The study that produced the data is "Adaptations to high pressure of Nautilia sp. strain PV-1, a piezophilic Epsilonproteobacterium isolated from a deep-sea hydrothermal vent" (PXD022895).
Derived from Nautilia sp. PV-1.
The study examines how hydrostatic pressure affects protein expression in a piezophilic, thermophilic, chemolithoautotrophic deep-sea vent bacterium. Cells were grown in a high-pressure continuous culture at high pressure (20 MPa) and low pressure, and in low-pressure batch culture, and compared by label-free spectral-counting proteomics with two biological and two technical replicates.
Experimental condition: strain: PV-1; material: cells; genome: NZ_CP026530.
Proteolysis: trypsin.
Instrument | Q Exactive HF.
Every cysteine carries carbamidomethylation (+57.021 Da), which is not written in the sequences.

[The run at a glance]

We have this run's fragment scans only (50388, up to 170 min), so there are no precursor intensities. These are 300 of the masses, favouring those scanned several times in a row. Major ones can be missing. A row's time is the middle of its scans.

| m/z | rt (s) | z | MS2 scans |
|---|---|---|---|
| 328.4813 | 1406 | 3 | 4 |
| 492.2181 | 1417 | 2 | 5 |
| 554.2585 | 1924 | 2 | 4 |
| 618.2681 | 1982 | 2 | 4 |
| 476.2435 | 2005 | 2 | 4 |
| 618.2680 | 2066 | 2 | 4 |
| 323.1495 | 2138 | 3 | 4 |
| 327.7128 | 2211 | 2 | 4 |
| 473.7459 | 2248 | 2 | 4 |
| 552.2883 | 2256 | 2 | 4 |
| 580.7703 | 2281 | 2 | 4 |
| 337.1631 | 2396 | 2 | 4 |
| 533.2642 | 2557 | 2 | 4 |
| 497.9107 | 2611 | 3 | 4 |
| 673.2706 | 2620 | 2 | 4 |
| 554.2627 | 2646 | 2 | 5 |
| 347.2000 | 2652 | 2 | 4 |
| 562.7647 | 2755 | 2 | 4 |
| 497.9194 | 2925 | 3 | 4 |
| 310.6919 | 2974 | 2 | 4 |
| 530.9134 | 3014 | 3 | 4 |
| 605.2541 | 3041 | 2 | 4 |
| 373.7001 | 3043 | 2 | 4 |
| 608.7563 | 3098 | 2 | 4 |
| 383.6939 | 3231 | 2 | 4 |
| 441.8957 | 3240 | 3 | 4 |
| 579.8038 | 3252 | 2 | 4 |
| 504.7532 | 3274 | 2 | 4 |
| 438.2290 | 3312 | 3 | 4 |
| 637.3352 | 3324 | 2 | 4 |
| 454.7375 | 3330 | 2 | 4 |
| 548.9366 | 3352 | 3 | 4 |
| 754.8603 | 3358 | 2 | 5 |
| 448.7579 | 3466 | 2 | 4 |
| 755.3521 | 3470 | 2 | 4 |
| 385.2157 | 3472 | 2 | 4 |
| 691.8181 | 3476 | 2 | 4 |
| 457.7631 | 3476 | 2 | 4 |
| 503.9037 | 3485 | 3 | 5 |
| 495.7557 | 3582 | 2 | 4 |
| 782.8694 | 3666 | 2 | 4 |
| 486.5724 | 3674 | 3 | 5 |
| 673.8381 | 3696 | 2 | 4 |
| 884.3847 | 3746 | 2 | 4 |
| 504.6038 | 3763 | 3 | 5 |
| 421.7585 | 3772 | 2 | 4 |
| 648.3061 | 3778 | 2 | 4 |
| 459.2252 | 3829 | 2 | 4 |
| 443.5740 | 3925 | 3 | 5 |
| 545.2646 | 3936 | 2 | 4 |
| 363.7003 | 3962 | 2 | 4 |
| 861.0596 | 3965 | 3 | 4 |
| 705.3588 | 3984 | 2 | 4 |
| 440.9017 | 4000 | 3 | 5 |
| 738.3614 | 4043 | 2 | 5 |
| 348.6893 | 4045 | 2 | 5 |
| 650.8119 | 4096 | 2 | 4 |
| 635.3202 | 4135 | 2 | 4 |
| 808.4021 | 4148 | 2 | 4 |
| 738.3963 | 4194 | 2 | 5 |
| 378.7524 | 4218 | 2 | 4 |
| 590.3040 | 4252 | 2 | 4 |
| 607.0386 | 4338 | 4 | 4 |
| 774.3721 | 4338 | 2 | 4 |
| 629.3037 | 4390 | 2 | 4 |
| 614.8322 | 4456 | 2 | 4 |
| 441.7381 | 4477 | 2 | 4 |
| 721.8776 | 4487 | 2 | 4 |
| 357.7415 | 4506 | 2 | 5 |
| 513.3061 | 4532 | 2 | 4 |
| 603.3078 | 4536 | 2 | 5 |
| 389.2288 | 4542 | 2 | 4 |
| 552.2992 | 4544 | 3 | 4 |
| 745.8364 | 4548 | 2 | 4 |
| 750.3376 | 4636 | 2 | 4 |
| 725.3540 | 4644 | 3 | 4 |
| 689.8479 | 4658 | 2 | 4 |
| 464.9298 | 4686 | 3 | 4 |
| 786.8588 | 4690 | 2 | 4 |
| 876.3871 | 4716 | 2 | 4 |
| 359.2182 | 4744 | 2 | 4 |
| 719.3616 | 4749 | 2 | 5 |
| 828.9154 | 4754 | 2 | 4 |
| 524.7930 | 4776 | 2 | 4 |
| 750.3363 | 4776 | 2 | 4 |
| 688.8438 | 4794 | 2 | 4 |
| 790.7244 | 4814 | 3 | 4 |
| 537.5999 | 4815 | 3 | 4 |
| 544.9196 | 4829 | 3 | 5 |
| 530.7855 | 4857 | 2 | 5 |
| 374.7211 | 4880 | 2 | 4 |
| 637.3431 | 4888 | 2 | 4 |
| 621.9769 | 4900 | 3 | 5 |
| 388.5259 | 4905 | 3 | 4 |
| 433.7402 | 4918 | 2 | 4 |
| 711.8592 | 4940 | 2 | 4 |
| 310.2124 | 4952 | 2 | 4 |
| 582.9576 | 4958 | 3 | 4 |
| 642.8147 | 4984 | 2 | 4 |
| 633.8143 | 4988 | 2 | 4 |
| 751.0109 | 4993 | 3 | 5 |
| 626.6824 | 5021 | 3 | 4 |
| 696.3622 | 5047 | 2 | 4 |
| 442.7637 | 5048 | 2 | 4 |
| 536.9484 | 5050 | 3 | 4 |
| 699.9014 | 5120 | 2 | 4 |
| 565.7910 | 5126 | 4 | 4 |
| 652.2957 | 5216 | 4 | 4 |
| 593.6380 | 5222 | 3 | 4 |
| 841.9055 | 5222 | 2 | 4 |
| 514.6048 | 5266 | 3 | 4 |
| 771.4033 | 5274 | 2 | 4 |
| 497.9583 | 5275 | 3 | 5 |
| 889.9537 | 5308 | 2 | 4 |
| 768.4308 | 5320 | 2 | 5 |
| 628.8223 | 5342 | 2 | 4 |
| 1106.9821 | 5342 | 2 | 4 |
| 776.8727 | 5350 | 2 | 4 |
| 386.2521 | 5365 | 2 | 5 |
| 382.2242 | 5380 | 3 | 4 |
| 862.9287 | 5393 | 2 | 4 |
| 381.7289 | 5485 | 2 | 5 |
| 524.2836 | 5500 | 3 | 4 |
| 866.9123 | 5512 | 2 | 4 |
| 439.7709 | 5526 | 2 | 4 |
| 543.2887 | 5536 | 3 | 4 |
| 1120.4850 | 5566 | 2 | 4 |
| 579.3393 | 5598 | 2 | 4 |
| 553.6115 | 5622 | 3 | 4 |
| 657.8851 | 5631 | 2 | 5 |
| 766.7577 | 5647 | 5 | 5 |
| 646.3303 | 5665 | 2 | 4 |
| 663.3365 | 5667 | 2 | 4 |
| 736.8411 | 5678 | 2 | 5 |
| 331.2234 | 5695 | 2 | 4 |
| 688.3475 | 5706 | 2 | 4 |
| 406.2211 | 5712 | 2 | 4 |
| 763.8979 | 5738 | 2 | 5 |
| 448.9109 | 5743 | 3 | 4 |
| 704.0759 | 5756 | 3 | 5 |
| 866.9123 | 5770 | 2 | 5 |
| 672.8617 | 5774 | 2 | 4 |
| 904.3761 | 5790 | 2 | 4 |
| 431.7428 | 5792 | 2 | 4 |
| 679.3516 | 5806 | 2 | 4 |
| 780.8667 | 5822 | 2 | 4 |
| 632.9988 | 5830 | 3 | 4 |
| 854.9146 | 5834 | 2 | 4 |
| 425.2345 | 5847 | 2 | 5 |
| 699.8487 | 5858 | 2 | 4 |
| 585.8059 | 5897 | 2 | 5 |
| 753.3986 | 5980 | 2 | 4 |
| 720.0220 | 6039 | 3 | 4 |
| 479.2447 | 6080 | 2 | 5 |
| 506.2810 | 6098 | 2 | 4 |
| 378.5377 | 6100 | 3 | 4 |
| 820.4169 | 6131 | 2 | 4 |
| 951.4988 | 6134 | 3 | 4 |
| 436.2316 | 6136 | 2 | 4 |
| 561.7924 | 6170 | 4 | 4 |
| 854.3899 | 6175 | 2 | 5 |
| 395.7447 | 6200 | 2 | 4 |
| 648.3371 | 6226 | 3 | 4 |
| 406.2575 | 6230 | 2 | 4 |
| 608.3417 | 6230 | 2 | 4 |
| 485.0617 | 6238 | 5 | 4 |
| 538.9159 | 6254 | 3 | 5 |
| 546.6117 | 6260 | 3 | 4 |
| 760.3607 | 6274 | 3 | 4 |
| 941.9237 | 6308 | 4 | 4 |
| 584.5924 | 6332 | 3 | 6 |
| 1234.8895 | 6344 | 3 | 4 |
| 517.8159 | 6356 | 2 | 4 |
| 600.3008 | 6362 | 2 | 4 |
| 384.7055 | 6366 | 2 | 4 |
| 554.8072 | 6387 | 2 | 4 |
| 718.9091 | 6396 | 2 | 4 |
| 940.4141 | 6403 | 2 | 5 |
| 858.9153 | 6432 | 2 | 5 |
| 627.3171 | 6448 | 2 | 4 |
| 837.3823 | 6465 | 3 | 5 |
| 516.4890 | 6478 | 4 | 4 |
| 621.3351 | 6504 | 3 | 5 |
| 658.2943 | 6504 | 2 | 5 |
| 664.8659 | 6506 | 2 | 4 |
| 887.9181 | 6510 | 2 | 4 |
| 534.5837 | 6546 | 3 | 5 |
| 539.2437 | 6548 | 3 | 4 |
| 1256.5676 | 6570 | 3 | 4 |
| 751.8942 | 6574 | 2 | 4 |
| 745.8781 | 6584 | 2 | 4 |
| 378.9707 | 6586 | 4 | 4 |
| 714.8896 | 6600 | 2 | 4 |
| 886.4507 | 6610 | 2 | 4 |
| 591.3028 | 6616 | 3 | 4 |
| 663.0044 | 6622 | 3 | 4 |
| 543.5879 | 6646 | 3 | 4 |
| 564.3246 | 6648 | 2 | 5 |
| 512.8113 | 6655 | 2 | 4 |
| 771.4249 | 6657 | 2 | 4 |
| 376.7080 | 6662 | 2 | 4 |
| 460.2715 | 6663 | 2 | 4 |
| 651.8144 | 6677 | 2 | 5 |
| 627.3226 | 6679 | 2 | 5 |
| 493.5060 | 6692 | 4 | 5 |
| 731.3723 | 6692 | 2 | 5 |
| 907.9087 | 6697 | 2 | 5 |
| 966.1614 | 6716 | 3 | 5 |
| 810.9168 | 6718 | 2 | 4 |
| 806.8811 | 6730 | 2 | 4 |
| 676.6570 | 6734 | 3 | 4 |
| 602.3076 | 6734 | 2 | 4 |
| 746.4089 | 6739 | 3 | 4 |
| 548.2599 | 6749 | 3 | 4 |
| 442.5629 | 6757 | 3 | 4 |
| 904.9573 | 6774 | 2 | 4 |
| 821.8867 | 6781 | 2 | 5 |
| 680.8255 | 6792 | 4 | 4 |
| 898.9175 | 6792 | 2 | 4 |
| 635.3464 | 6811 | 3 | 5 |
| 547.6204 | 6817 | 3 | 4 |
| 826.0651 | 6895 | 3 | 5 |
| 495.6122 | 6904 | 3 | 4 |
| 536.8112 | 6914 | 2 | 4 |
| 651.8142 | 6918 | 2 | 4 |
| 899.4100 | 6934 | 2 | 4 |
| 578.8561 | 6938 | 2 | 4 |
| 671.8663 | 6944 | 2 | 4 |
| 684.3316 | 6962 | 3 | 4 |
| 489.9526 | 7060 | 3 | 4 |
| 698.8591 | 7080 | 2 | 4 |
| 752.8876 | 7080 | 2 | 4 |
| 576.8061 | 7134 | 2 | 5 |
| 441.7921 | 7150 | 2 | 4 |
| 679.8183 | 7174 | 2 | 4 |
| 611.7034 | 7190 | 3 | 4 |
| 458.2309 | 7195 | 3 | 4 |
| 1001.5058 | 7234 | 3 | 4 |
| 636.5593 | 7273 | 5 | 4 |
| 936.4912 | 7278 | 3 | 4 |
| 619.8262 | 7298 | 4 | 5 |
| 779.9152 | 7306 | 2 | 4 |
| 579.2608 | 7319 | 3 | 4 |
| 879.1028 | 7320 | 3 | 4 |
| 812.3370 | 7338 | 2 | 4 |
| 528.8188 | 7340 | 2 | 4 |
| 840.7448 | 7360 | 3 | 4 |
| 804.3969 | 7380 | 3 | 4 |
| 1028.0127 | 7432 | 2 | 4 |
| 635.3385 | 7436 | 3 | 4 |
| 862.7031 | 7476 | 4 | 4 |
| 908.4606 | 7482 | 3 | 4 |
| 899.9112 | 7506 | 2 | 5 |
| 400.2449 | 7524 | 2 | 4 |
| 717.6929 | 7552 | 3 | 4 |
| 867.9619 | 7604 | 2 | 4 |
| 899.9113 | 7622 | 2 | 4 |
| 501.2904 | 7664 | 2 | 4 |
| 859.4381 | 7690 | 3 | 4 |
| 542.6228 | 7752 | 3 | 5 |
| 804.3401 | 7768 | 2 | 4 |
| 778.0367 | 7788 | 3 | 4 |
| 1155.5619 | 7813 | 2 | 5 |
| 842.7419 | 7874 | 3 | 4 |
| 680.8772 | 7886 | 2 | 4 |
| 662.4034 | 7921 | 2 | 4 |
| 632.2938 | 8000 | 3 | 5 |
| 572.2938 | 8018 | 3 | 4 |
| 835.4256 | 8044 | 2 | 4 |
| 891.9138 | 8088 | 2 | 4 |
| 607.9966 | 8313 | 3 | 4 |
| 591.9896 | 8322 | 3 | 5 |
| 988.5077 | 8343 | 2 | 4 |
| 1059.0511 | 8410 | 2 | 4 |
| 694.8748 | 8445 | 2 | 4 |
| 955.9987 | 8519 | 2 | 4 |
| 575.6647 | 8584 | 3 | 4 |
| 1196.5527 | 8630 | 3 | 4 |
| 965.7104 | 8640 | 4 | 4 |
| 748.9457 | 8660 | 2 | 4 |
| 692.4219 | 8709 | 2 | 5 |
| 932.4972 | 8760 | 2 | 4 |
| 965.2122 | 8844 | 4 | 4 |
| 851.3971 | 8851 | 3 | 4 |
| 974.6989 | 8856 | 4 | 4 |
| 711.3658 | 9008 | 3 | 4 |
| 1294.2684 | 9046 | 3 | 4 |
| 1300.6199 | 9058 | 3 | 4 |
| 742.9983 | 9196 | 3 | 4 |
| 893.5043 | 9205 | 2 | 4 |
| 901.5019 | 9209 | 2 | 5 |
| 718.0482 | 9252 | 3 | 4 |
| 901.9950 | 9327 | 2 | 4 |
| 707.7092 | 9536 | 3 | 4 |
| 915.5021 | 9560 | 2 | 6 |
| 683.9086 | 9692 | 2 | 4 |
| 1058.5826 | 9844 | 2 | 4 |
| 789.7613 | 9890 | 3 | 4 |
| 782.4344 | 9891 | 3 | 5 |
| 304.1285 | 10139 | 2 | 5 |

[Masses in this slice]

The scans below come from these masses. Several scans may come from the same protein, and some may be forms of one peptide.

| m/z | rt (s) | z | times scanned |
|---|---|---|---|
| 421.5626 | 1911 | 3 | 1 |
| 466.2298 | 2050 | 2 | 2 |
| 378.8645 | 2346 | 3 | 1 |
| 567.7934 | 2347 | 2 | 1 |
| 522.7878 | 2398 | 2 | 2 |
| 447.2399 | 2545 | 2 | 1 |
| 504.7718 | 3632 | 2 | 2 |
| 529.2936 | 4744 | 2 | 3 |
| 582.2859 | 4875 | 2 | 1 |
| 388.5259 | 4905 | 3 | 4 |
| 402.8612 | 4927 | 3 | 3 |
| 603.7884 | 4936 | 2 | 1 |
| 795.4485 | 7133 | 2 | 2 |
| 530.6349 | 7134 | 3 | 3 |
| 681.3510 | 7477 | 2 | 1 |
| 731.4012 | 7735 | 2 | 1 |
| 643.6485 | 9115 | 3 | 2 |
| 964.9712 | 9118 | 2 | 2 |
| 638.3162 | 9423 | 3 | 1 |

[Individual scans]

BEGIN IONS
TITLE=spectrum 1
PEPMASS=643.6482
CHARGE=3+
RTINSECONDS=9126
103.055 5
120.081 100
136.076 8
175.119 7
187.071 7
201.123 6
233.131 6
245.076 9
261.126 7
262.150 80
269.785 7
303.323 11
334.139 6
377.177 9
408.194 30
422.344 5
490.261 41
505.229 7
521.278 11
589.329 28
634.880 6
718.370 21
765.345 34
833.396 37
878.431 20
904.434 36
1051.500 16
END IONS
Call: M(ox)IFIEDIFADEVLDSR [confident]
Peak labels:
imm F: 120.081
y1: 175.119
internal AD: 187.071
a2: 233.131
internal ED: 245.076
b2: 261.126
y2: 262.150
internal FAD: 334.139
y3: 377.177
b3: 408.194
y4: 490.261
internal FIED: 505.229
b4: 521.278
y5: 589.329
y6: 718.370
b6: 765.345
y7: 833.396
b7: 878.431
y8: 904.434
y9: 1051.500

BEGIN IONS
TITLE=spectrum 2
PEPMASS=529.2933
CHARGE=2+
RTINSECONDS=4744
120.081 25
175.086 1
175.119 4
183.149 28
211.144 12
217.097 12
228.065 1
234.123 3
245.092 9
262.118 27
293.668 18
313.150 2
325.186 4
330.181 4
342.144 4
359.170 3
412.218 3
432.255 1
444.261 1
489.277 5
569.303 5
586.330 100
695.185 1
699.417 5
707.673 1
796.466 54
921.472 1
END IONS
Call: FNPLPGSAVR [confident]
Peak labels:
imm F: 120.081
y1: 175.119
internal PL-CO: 183.149
internal PL: 211.144
a2: 234.123
b2-NH3: 245.092
b2: 262.118
y6 2+: 293.668
internal PGSA: 313.150
internal NPL: 325.186
b3-NH3: 342.144
b3: 359.170
internal PGSAV: 412.218
y4: 432.255
y5: 489.277
b5: 569.303
y6: 586.330
y7: 699.417
y8: 796.466

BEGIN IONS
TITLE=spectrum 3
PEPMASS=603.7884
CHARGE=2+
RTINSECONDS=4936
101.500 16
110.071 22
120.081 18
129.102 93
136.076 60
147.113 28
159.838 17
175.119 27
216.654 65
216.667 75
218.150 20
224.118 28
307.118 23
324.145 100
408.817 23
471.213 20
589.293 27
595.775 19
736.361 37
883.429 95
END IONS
Call: WHFFAGNEAK [confident]
Peak labels:
imm H: 110.071
imm F: 120.081
y1-H2O: 129.102
y1: 147.113
y2: 218.150
b2: 324.145
b3: 471.213
y6: 589.293
y7: 736.361
y8: 883.429

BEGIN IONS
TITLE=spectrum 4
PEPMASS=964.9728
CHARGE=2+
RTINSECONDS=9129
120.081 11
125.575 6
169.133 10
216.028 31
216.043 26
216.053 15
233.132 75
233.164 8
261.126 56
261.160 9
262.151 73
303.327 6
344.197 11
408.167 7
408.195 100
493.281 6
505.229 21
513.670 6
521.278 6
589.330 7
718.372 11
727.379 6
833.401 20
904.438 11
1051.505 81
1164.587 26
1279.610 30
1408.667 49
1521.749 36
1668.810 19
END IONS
Same neutral mass as scan 1, at another charge and at about the same time. Shared peaks include that scan's b3, b4, y2, y5, y6, y7, y8 and y9.
Call: M(ox)IFIEDIFADEVLDSR [confident]
Peak labels:
imm F: 120.081
a2: 233.132
internal IF-CO: 233.164
b2: 261.126
internal IF: 261.160
y2: 262.151
b3-CH4SO: 344.197
b3: 408.195
a4: 493.281
internal FIED: 505.229
b4: 521.278
y5: 589.330
y6: 718.372
y7: 833.401
y8: 904.438
y9: 1051.505
y10: 1164.587
y11: 1279.610
y12: 1408.667
y13: 1521.749
y14: 1668.810

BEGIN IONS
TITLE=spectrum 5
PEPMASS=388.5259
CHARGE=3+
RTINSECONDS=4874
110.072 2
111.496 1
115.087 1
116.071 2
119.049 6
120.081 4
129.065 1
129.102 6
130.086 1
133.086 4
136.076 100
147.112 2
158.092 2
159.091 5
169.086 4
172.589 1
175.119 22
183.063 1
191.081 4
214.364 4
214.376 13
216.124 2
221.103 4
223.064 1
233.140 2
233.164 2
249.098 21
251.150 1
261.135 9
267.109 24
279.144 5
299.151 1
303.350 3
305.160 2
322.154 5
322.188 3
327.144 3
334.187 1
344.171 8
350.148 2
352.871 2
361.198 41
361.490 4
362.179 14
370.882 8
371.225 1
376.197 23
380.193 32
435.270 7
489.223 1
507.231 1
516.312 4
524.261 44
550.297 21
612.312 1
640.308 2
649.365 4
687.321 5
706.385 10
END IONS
Call: EHIPYYWR [confident]
Peak labels:
imm H: 110.072
imm Y: 136.076
y1-NH3: 158.092
imm W: 159.091
y2-NH3 2+: 172.589
y1: 175.119
b2-H2O: 249.098
internal HI: 251.150
b2: 267.109
internal YW-CO: 322.154
internal YW: 350.148
y2: 361.198
b3-H2O: 362.179
b3: 380.193
y3-NH3: 507.231
y3: 524.261
a5: 612.312
b5: 640.308
y4: 687.321

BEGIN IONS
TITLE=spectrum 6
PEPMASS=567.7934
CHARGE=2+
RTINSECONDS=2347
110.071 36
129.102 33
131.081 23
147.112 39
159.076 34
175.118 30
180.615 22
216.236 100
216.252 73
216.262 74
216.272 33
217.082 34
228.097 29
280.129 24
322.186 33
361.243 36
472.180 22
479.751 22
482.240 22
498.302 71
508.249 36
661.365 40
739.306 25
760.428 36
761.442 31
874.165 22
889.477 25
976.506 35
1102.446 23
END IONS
Call: ASSEVYHTLK [confident]
Peak labels:
imm H: 110.071
y1-H2O: 129.102
a2: 131.081
y1: 147.112
b2: 159.076
internal SE: 217.082
b3-H2O: 228.097
y3: 361.243
y8-H2O 2+: 479.751
y4: 498.302
y5: 661.365
y6: 760.428
y7: 889.477
y8: 976.506

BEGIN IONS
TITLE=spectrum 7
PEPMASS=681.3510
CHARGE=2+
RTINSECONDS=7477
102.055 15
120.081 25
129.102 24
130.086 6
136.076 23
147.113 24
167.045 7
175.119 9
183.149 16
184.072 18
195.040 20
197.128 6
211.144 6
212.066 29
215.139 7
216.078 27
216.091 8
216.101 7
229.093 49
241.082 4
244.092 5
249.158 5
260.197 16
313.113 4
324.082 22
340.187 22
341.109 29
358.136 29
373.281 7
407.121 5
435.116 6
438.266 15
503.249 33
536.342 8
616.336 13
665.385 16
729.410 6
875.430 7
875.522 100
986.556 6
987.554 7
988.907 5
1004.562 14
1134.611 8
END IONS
Call: NNEEPIEYIIK [confident]
Peak labels:
imm E: 102.055
y1-H2O: 129.102
y1-NH3: 130.086
imm Y: 136.076
y1: 147.113
internal PI-CO: 183.149
internal PI: 211.144
b2-NH3: 212.066
b2: 229.093
internal NE: 244.092
y2: 260.197
internal EPI: 340.187
b3-NH3: 341.109
b3: 358.136
y3: 373.281
y7 2+: 438.266
internal PIEY: 503.249
y4: 536.342
internal PIEYI: 616.336
y5: 665.385
y7: 875.522
y8-H2O: 986.556
y8-H2O 13C: 987.554
y8: 1004.562

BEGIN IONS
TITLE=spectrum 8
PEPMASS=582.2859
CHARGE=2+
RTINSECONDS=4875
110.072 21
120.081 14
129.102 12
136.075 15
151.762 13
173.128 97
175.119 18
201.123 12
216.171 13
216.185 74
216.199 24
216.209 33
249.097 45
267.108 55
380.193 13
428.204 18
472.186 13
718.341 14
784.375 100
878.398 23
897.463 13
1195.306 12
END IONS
The same neutral mass as scan 5, in a different charge state and at about the same time. Recurring here: that scan's b2, b3 and y1.
Call: EHIPYYWR [fairly confident]
Peak labels:
imm H: 110.072
imm Y: 136.075
y1: 175.119
b2-H2O: 249.097
b2: 267.108
b3: 380.193
y5: 784.375
y6: 897.463

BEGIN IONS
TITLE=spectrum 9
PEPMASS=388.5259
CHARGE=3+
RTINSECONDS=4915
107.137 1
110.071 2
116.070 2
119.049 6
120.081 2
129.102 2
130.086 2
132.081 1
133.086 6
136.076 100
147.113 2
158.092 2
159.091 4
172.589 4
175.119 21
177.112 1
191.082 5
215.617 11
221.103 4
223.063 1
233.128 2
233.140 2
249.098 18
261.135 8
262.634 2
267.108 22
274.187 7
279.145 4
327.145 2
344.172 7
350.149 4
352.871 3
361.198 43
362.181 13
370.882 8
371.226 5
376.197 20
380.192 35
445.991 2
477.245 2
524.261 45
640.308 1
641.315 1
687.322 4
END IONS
The same precursor as scan 5. Shared peaks include scan 5's b2, b3, b5, y1, y2, y3 and y4.
Call: EHIPYYWR [confident]
Peak labels:
imm H: 110.071
imm Y: 136.076
y1-NH3: 158.092
imm W: 159.091
y2-NH3 2+: 172.589
y1: 175.119
b2-H2O: 249.098
y3 2+: 262.634
b2: 267.108
internal YW: 350.149
y2: 361.198
b3-H2O: 362.181
b3: 380.192
b4: 477.245
y3: 524.261
b5: 640.308
y4: 687.322

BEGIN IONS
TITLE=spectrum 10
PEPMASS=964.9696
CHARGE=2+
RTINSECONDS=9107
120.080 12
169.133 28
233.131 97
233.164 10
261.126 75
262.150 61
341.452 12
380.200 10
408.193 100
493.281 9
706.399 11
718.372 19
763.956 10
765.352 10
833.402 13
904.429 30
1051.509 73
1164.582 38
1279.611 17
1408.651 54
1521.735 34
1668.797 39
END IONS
Same neutral mass as scan 1, in a different charge state and at about the same time. Shared peaks include scan 1's b2, b3, b6, y2, y6, y7, y8 and y9.
Call: M(ox)IFIEDIFADEVLDSR [confident]
Peak labels:
imm F: 120.080
a2: 233.131
b2: 261.126
y2: 262.150
a3: 380.200
b3: 408.193
y6: 718.372
b6: 765.352
y7: 833.402
y8: 904.429
y9: 1051.509
y10: 1164.582
y11: 1279.611
y12: 1408.651
y13: 1521.735
y14: 1668.797

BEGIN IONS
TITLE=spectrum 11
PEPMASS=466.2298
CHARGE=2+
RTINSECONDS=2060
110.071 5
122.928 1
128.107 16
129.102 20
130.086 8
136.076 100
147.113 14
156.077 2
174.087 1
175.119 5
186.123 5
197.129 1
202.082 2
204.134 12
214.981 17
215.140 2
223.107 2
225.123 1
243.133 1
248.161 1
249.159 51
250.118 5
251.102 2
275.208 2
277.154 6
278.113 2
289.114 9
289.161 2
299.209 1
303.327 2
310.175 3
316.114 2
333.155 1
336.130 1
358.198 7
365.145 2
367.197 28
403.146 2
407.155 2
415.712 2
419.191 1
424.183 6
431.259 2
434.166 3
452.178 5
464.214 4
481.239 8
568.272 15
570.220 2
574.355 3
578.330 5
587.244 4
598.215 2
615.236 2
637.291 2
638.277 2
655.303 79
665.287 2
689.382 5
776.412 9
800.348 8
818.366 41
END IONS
Call: IYSSNYGK [confident]
Peak labels:
y1-H2O: 129.102
y1-NH3: 130.086
imm Y: 136.076
y1: 147.113
internal SN-CO: 174.087
y2-H2O: 186.123
internal SN: 202.082
y2: 204.134
internal YS-CO: 223.107
a2: 249.159
internal NY-CO: 250.118
internal YS: 251.102
b2: 277.154
internal NY: 278.113
internal SSN: 289.114
internal SNY: 365.145
y3: 367.197
internal YSSN: 452.178
y4-NH3: 464.214
y4: 481.239
y5: 568.272
y6-H2O: 637.291
y6-NH3: 638.277
y6: 655.303
y7-H2O: 800.348
y7: 818.366

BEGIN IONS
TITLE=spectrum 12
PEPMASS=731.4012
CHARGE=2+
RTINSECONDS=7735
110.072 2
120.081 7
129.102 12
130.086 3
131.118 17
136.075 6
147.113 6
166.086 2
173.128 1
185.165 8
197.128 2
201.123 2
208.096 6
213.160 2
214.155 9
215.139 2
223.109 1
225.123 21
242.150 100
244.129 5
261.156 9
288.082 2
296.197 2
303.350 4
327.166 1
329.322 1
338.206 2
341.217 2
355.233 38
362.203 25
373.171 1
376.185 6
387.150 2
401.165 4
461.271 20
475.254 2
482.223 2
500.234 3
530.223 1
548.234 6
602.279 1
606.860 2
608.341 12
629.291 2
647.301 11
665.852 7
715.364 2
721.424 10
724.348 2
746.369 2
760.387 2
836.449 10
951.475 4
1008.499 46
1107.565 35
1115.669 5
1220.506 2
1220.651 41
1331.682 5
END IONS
Call: IQLVGDDLFVTNK [confident]
Peak labels:
imm F: 120.081
y1-H2O: 129.102
y1-NH3: 130.086
y1: 147.113
internal VT-CO: 173.128
internal LV-CO: 185.165
internal VT: 201.123
internal LV: 213.160
a2: 214.155
b2-NH3: 225.123
b2: 242.150
y2-NH3: 244.129
y2: 261.156
internal GDD: 288.082
b3-NH3: 338.206
internal QLV: 341.217
b3: 355.233
y3: 362.203
internal DLF: 376.185
internal VGDD: 387.150
internal GDDL: 401.165
y4: 461.271
internal DLFV: 475.254
y5: 608.341
y12-H2O 2+: 665.852
y6: 721.424
b7-NH3: 724.348
y7: 836.449
y8: 951.475
y9: 1008.499
y10: 1107.565
y11: 1220.651
y12-NH3: 1331.682

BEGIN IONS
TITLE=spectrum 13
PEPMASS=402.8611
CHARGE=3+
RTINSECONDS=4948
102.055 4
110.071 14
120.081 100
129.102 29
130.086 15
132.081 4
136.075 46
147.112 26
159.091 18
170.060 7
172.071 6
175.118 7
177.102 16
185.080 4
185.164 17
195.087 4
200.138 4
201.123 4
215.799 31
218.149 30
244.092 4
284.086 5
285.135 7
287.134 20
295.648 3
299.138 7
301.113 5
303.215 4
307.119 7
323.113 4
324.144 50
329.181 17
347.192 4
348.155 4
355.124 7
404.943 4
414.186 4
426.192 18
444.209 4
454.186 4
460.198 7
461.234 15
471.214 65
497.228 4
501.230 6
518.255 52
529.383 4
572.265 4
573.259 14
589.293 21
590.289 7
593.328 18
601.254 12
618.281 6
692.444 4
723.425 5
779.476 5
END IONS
Same neutral mass as scan 3, in a different charge state and at about the same time. Recurring here: scan 3's b2, b3, y1, y2 and y6.
Call: WHFFAGNEAK [confident]
Peak labels:
imm E: 102.055
imm H: 110.071
imm F: 120.081
y1-H2O: 129.102
y1-NH3: 130.086
y1: 147.112
imm W: 159.091
internal GN: 172.071
y2-H2O: 200.138
y2-NH3: 201.123
y2: 218.149
internal NE: 244.092
internal HF: 285.135
internal GNE: 301.113
b2: 324.144
y3-H2O: 329.181
y3: 347.192
y4-NH3: 444.209
y4: 461.234
b3: 471.214
y5-NH3: 501.230
y5: 518.255
y6-NH3: 572.265
y6: 589.293
a4: 590.289
b4: 618.281

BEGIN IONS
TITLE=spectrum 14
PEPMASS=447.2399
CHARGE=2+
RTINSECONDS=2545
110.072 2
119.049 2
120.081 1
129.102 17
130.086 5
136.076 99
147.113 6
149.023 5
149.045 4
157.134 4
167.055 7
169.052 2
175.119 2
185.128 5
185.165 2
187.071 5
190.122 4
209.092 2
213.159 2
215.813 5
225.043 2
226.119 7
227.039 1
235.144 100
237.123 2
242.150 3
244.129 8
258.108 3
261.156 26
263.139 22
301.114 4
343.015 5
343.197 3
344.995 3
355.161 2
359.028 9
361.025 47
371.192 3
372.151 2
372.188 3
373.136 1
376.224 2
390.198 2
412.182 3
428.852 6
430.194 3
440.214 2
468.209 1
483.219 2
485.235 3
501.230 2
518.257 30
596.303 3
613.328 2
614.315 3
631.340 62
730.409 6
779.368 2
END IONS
Call: YVLAGENK [confident]
Peak labels:
y1-H2O: 129.102
y1-NH3: 130.086
imm Y: 136.076
y1: 147.113
internal LA-CO: 157.134
internal LA: 185.128
internal VL-CO: 185.165
internal GE: 187.071
internal VL: 213.159
a2: 235.144
internal LAG: 242.150
y2-NH3: 244.129
internal AGE: 258.108
y2: 261.156
b2: 263.139
internal GEN: 301.114
internal LAGE: 371.192
internal AGEN: 372.151
y3-H2O: 372.188
b3: 376.224
y3: 390.198
y4-NH3: 430.194
y5-NH3: 501.230
y5: 518.257
y6-H2O: 613.328
y6-NH3: 614.315
y6: 631.340
y7: 730.409

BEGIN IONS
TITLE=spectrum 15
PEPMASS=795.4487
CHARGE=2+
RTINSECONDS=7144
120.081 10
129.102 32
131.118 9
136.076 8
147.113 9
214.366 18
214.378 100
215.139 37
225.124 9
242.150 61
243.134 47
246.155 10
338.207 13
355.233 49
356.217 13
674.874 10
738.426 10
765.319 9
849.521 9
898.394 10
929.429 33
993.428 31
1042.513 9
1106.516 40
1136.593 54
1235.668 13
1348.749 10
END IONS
Relative to scan 12, this peptide measures about 128.10 Da heavier. Recurring here: scan 12's b2, b3 and y1. Moved by the same mass: that scan's y6 to 849.521 (y7 here), y9 to 1136.593 (y10 here), y10 to 1235.668 (y11 here), y11 to 1348.749 (y12 here).
Call: IQLVGDDLFVTNKK [fairly confident]
Peak labels:
imm F: 120.081
y1-H2O: 129.102
y1: 147.113
b2-NH3: 225.124
b2: 242.150
b3-NH3: 338.207
b3: 355.233
y12 2+: 674.874
y7: 849.521
y10: 1136.593
y11: 1235.668
y12: 1348.749
Likely co-fragmented peptide: ELLEIDLEQM(ox)DAR (2+), giving b2 243.134, y2 246.155, b3 356.217, y6 765.319, y8 993.428, y9 1106.516

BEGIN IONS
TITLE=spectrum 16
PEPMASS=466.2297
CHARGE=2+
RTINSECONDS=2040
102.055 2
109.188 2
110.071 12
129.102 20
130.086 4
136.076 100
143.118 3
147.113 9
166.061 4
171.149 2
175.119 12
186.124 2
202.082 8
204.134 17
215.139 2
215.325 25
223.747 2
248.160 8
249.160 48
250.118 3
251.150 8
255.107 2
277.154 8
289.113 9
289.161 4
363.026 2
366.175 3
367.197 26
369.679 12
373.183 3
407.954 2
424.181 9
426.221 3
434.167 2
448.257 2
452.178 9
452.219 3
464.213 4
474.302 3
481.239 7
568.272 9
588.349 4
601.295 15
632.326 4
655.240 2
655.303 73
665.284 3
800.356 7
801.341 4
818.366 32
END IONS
The same precursor as scan 11 and at about the same time. The peaks in common include that scan's b2, y1, y2, y3, y4, y5, y6 and y7.
Call: IYSSNYGK [confident]
Peak labels:
y1-H2O: 129.102
y1-NH3: 130.086
imm Y: 136.076
y1: 147.113
y2-H2O: 186.124
internal SN: 202.082
y2: 204.134
a2: 249.160
b2: 277.154
internal SSN: 289.113
y3: 367.197
internal YSSN: 452.178
y4-NH3: 464.213
y4: 481.239
y5: 568.272
y6: 655.303
y7-H2O: 800.356
y7-NH3: 801.341
y7: 818.366

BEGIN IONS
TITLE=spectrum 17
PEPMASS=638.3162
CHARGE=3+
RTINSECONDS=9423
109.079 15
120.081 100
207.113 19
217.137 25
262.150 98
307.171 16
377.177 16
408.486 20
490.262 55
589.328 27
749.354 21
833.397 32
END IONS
Compared with scan 1, this peptide measures about 16.00 Da lighter. The peaks in common include scan 1's y2, y3, y4, y5 and y7. Shifted by that mass: that scan's b6 to 749.354.
Call: MIFIEDIFADEVLDSR [fairly confident]
Peak labels:
imm F: 120.081
a2: 217.137
y2: 262.150
y3: 377.177
y4: 490.262
y5: 589.328
b6: 749.354
y7: 833.397

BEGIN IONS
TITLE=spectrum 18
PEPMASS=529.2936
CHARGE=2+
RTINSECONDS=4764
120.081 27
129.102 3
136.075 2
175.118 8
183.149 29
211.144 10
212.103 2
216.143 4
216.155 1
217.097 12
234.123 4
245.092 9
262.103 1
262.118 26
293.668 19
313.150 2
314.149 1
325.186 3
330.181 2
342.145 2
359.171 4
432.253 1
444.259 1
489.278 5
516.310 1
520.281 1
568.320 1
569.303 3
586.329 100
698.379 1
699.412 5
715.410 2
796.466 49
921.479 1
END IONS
The same precursor as scan 2 and at about the same time. Shared peaks include that scan's b5, y1, y4, y5, y6, y6 2+, y7 and y8.
Call: FNPLPGSAVR [confident]
Peak labels:
imm F: 120.081
y1: 175.118
internal PL-CO: 183.149
internal PL: 211.144
internal NP: 212.103
a2: 234.123
b2-NH3: 245.092
b2: 262.118
y6 2+: 293.668
internal PGSA: 313.150
internal NPL: 325.186
b3-NH3: 342.145
b3: 359.171
y4: 432.253
y5: 489.278
y6-H2O: 568.320
b5: 569.303
y6: 586.329
y7: 699.412
y8: 796.466

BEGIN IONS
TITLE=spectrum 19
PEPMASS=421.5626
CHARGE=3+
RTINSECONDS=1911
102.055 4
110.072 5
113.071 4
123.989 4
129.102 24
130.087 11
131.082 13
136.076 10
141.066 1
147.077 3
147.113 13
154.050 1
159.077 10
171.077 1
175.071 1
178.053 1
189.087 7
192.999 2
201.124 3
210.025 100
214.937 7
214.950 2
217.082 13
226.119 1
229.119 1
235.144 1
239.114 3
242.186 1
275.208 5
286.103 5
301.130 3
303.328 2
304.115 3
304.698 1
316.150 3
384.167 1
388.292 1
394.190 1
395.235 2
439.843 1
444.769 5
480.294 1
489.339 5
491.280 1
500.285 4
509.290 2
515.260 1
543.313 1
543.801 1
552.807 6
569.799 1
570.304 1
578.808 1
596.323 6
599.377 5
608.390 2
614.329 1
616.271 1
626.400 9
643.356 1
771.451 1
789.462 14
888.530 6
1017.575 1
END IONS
Against scan 6, the neutral mass is about 128.09 Da heavier. The peaks in common include scan 6's b2 and y1. Moved by the same mass: scan 6's y3 to 489.339 (y4 here), y4 to 626.400 (y5 here), y5 to 789.462 (y6 here), y6 to 888.530 (y7 here), y7 to 1017.575 (y8 here).
Call: ASSEVYHTLKK [confident]
Peak labels:
imm E: 102.055
imm H: 110.072
y1-H2O: 129.102
y1-NH3: 130.087
a2: 131.082
imm Y: 136.076
b2-H2O: 141.066
y1: 147.113
b2: 159.077
y2: 275.208
internal SSE-H2O: 286.103
internal SSE: 304.115
y5-H2O 2+: 304.698
internal SEV: 316.150
y3: 388.292
y6 2+: 395.235
y7 2+: 444.769
internal HTLK: 480.294
y4: 489.339
y8-H2O 2+: 500.285
y8 2+: 509.290
internal YHTL: 515.260
y9-H2O 2+: 543.801
y9 2+: 552.807
y10 2+: 596.323
y5-H2O: 608.390
y5: 626.400
y6-H2O: 771.451
y6: 789.462
y7: 888.530
y8: 1017.575

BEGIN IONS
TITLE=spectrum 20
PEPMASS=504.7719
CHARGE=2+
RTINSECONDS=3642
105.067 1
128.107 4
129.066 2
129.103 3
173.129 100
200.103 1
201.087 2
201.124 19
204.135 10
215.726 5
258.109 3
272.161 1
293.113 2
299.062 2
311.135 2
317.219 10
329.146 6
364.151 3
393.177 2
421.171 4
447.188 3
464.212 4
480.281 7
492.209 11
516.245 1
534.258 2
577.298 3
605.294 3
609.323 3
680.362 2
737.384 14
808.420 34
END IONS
Call: SIAGAEYIGK [confident]
Peak labels:
internal AG: 129.066
y1-H2O: 129.103
a2: 173.129
internal AGA: 200.103
internal AE: 201.087
b2: 201.124
y2: 204.135
internal GAE: 258.109
b3: 272.161
internal EY: 293.113
y3: 317.219
internal AGAE: 329.146
internal AEY: 364.151
internal GAEY: 421.171
y4: 480.281
y5: 609.323
y6: 680.362
y7: 737.384
y8: 808.420

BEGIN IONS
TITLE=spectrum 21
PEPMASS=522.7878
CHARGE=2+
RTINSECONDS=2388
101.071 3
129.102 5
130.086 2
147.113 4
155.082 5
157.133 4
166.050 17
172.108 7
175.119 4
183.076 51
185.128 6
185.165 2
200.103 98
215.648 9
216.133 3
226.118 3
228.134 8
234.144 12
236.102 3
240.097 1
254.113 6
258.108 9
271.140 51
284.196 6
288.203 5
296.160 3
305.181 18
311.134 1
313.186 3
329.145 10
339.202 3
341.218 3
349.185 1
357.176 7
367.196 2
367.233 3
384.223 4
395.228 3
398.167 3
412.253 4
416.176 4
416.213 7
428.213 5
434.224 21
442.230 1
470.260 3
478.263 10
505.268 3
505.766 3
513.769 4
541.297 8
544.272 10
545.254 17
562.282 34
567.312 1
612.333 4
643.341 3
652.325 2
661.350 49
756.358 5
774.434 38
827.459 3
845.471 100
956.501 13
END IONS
Call: INIAAVDNSK [leaning]
Peak labels:
y1-H2O: 129.102
y1-NH3: 130.086
y1: 147.113
y2-H2O: 216.133
b2: 228.134
y2: 234.144
b3: 341.218
b4-NH3: 395.228
b4: 412.253
y5-H2O: 544.272
y5-NH3: 545.254
y5: 562.282

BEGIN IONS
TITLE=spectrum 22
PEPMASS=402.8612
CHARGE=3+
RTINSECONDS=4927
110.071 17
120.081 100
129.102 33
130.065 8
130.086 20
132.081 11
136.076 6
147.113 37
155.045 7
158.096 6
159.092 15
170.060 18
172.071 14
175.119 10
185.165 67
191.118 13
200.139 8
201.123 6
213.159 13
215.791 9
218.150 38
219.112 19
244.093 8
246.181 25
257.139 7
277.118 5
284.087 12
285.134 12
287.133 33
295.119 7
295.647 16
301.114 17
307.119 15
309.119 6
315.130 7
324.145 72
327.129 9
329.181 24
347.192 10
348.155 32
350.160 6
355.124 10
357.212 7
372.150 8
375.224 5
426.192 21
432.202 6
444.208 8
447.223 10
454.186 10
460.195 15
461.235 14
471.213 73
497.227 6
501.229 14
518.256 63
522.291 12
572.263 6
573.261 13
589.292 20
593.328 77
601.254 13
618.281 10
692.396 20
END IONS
Same precursor as scan 13 and at about the same time. The peaks in common include that scan's b3, b4, y1, y2, y3, y4, y5 and y6.
Call: WHFFAGNEAK [confident]
Peak labels:
imm H: 110.071
imm F: 120.081
y1-H2O: 129.102
y1-NH3: 130.086
y1: 147.113
imm W: 159.092
internal GN: 172.071
internal FA-CO: 191.118
y2-H2O: 200.139
y2-NH3: 201.123
y2: 218.150
internal FA: 219.112
internal NE: 244.093
internal HF-CO: 257.139
internal HF: 285.134
internal GNE: 301.114
internal NEA: 315.130
b2: 324.145
y3-H2O: 329.181
y3: 347.192
internal AGNE: 372.150
internal HFF: 432.202
y4-NH3: 444.208
y4: 461.235
b3: 471.213
y5-NH3: 501.229
y5: 518.256
y6-NH3: 572.263
y6: 589.292
b4: 618.281

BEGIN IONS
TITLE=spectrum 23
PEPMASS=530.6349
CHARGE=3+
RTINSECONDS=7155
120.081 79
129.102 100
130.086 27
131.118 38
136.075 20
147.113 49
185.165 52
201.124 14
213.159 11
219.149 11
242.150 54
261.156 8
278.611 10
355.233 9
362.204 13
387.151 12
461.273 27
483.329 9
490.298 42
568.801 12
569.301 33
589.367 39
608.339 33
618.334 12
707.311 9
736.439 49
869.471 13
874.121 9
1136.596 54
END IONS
Same neutral mass as scan 15, at another charge and at about the same time. The peaks in common include scan 15's b2, b3, y1 and y10.
Call: IQLVGDDLFVTNKK [confident]
Peak labels:
imm F: 120.081
y1-H2O: 129.102
y1-NH3: 130.086
y1: 147.113
internal LV-CO: 185.165
internal VT: 201.124
internal LV: 213.159
b2: 242.150
b3: 355.233
internal VGDD: 387.151
internal LFVT: 461.273
y4: 490.298
y10 2+: 568.801
y5: 589.367
b6-H2O: 608.339
y11 2+: 618.334
y6: 736.439
y10: 1136.596

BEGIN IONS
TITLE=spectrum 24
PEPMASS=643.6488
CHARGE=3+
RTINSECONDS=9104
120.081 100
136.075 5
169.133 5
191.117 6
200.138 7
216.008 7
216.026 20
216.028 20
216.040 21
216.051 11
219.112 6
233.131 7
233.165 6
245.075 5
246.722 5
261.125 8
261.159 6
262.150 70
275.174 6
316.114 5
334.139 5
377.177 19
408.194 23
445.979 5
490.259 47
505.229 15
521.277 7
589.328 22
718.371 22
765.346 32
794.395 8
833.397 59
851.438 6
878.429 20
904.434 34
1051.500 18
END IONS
Same neutral mass as scan 10, in a different charge state and at about the same time. Shared peaks include that scan's b2, b3, b6, y2, y6, y7, y8 and y9.
Call: M(ox)IFIEDIFADEVLDSR [confident]
Peak labels:
imm F: 120.081
internal FA-CO: 191.117
internal FA: 219.112
a2: 233.131
internal IF-CO: 233.165
internal ED: 245.075
b2: 261.125
internal IF: 261.159
y2: 262.150
internal ADE: 316.114
internal FAD: 334.139
y3: 377.177
b3: 408.194
y4: 490.259
internal FIED: 505.229
b4: 521.277
y5: 589.328
y6: 718.371
b6: 765.346
y7: 833.397
b7: 878.429
y8: 904.434
y9: 1051.500

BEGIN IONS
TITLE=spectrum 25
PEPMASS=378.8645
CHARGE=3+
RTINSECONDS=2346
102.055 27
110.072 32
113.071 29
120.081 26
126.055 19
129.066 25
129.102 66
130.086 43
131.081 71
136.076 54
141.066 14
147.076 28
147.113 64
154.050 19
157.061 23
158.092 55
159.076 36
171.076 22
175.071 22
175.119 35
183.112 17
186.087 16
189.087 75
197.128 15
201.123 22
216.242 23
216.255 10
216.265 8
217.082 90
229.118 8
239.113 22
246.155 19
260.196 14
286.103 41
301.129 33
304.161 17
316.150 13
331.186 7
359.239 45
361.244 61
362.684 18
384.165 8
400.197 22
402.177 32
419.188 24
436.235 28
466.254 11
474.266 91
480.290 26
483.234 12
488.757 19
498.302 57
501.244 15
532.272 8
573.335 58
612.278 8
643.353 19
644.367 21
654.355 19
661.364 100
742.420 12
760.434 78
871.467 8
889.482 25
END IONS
Same neutral mass as scan 6, in a different charge state and at about the same time. Shared peaks include scan 6's b2, y1, y3, y4, y5, y6 and y7.
Call: ASSEVYHTLK [confident]
Peak labels:
imm E: 102.055
imm H: 110.072
y1-H2O: 129.102
y1-NH3: 130.086
a2: 131.081
imm Y: 136.076
b2-H2O: 141.066
y1: 147.113
b2: 159.076
y2: 260.196
internal SEV: 316.150
y5 2+: 331.186
y3: 361.244
internal YHT-H2O: 384.165
internal VYH: 400.197
internal YHT: 402.177
y7-H2O 2+: 436.235
y4-H2O: 480.290
y8 2+: 488.757
y4: 498.302
internal VYHT: 501.244
y9 2+: 532.272
y5-H2O: 643.353
y5: 661.364
y6-H2O: 742.420
y6: 760.434
y7-H2O: 871.467
y7: 889.482

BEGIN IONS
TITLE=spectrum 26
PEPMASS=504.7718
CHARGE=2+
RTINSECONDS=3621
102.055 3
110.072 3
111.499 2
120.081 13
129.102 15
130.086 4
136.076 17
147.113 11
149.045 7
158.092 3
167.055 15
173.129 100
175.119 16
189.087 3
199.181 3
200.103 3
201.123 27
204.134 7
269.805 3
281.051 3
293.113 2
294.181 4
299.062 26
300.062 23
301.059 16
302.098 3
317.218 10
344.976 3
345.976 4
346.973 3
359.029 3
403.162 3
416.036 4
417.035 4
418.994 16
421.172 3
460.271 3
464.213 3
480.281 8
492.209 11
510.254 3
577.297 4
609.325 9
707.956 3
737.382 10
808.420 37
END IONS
The same precursor as scan 20 and at about the same time. The peaks in common include scan 20's b2, y2, y3, y4, y5, y7 and y8.
Call: SIAGAEYIGK [confident]
Peak labels:
imm E: 102.055
y1-H2O: 129.102
y1-NH3: 130.086
imm Y: 136.076
y1: 147.113
a2: 173.129
internal AGA: 200.103
b2: 201.123
y2: 204.134
internal EY: 293.113
y3: 317.218
internal GAEY: 421.172
y4: 480.281
y5: 609.325
y7: 737.382
y8: 808.420

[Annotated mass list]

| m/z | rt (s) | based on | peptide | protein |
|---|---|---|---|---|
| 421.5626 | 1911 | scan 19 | ASSEVYHTLKK | eno |
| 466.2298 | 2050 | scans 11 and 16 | IYSSNYGK | Peptidase M23B (B9L6F0) |
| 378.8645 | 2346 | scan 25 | ASSEVYHTLK | eno |
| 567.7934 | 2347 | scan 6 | ASSEVYHTLK | eno |
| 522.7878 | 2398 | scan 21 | INIAAVDNSK (uncertain) | Peptidase M23B (B9L6F0), if the peptide is right |
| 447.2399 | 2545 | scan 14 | YVLAGENK | eno |
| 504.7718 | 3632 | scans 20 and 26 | SIAGAEYIGK | eno |
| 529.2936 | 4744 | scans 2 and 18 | FNPLPGSAVR | Peptidase M23B (B9L6F0) |
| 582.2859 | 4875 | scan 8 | EHIPYYWR | Peptidase M23B (B9L6F0) |
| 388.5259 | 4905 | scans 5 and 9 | EHIPYYWR | Peptidase M23B (B9L6F0) |
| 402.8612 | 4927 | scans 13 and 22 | WHFFAGNEAK | Peptidase M23B (B9L6F0) |
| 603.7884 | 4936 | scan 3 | WHFFAGNEAK | Peptidase M23B (B9L6F0) |
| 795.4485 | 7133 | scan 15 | IQLVGDDLFVTNKK | eno |
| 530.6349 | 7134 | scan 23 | IQLVGDDLFVTNKK | eno |
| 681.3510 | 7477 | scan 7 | NNEEPIEYIIK | eno |
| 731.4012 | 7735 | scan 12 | IQLVGDDLFVTNK | eno |
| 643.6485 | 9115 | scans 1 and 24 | M(ox)IFIEDIFADEVLDSR | eno |
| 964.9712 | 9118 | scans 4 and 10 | M(ox)IFIEDIFADEVLDSR | eno |
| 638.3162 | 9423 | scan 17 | MIFIEDIFADEVLDSR | eno |

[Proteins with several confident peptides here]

- Scans 1, 4, 6, 7, 10, 12, 14, 15, 17, 19, 20, 23, 24, 25 and 26: 8 peptides of Enolase (eno, B9L7U3, Nautilia profundicola). These scans cover residues 1-16, 180-190, 213-223, 253-260, 306-319 and 409-418 of its 421 residues.
- Scans 2, 3, 5, 8, 9, 11, 13, 16, 18 and 22: 4 peptides of Peptidase M23B (NAMH_1549, B9L6F0, Nautilia profundicola). These scans cover residues 110-119, 212-219, 293-302 and 336-343 of its 442 residues. Scan 21 may belong here too.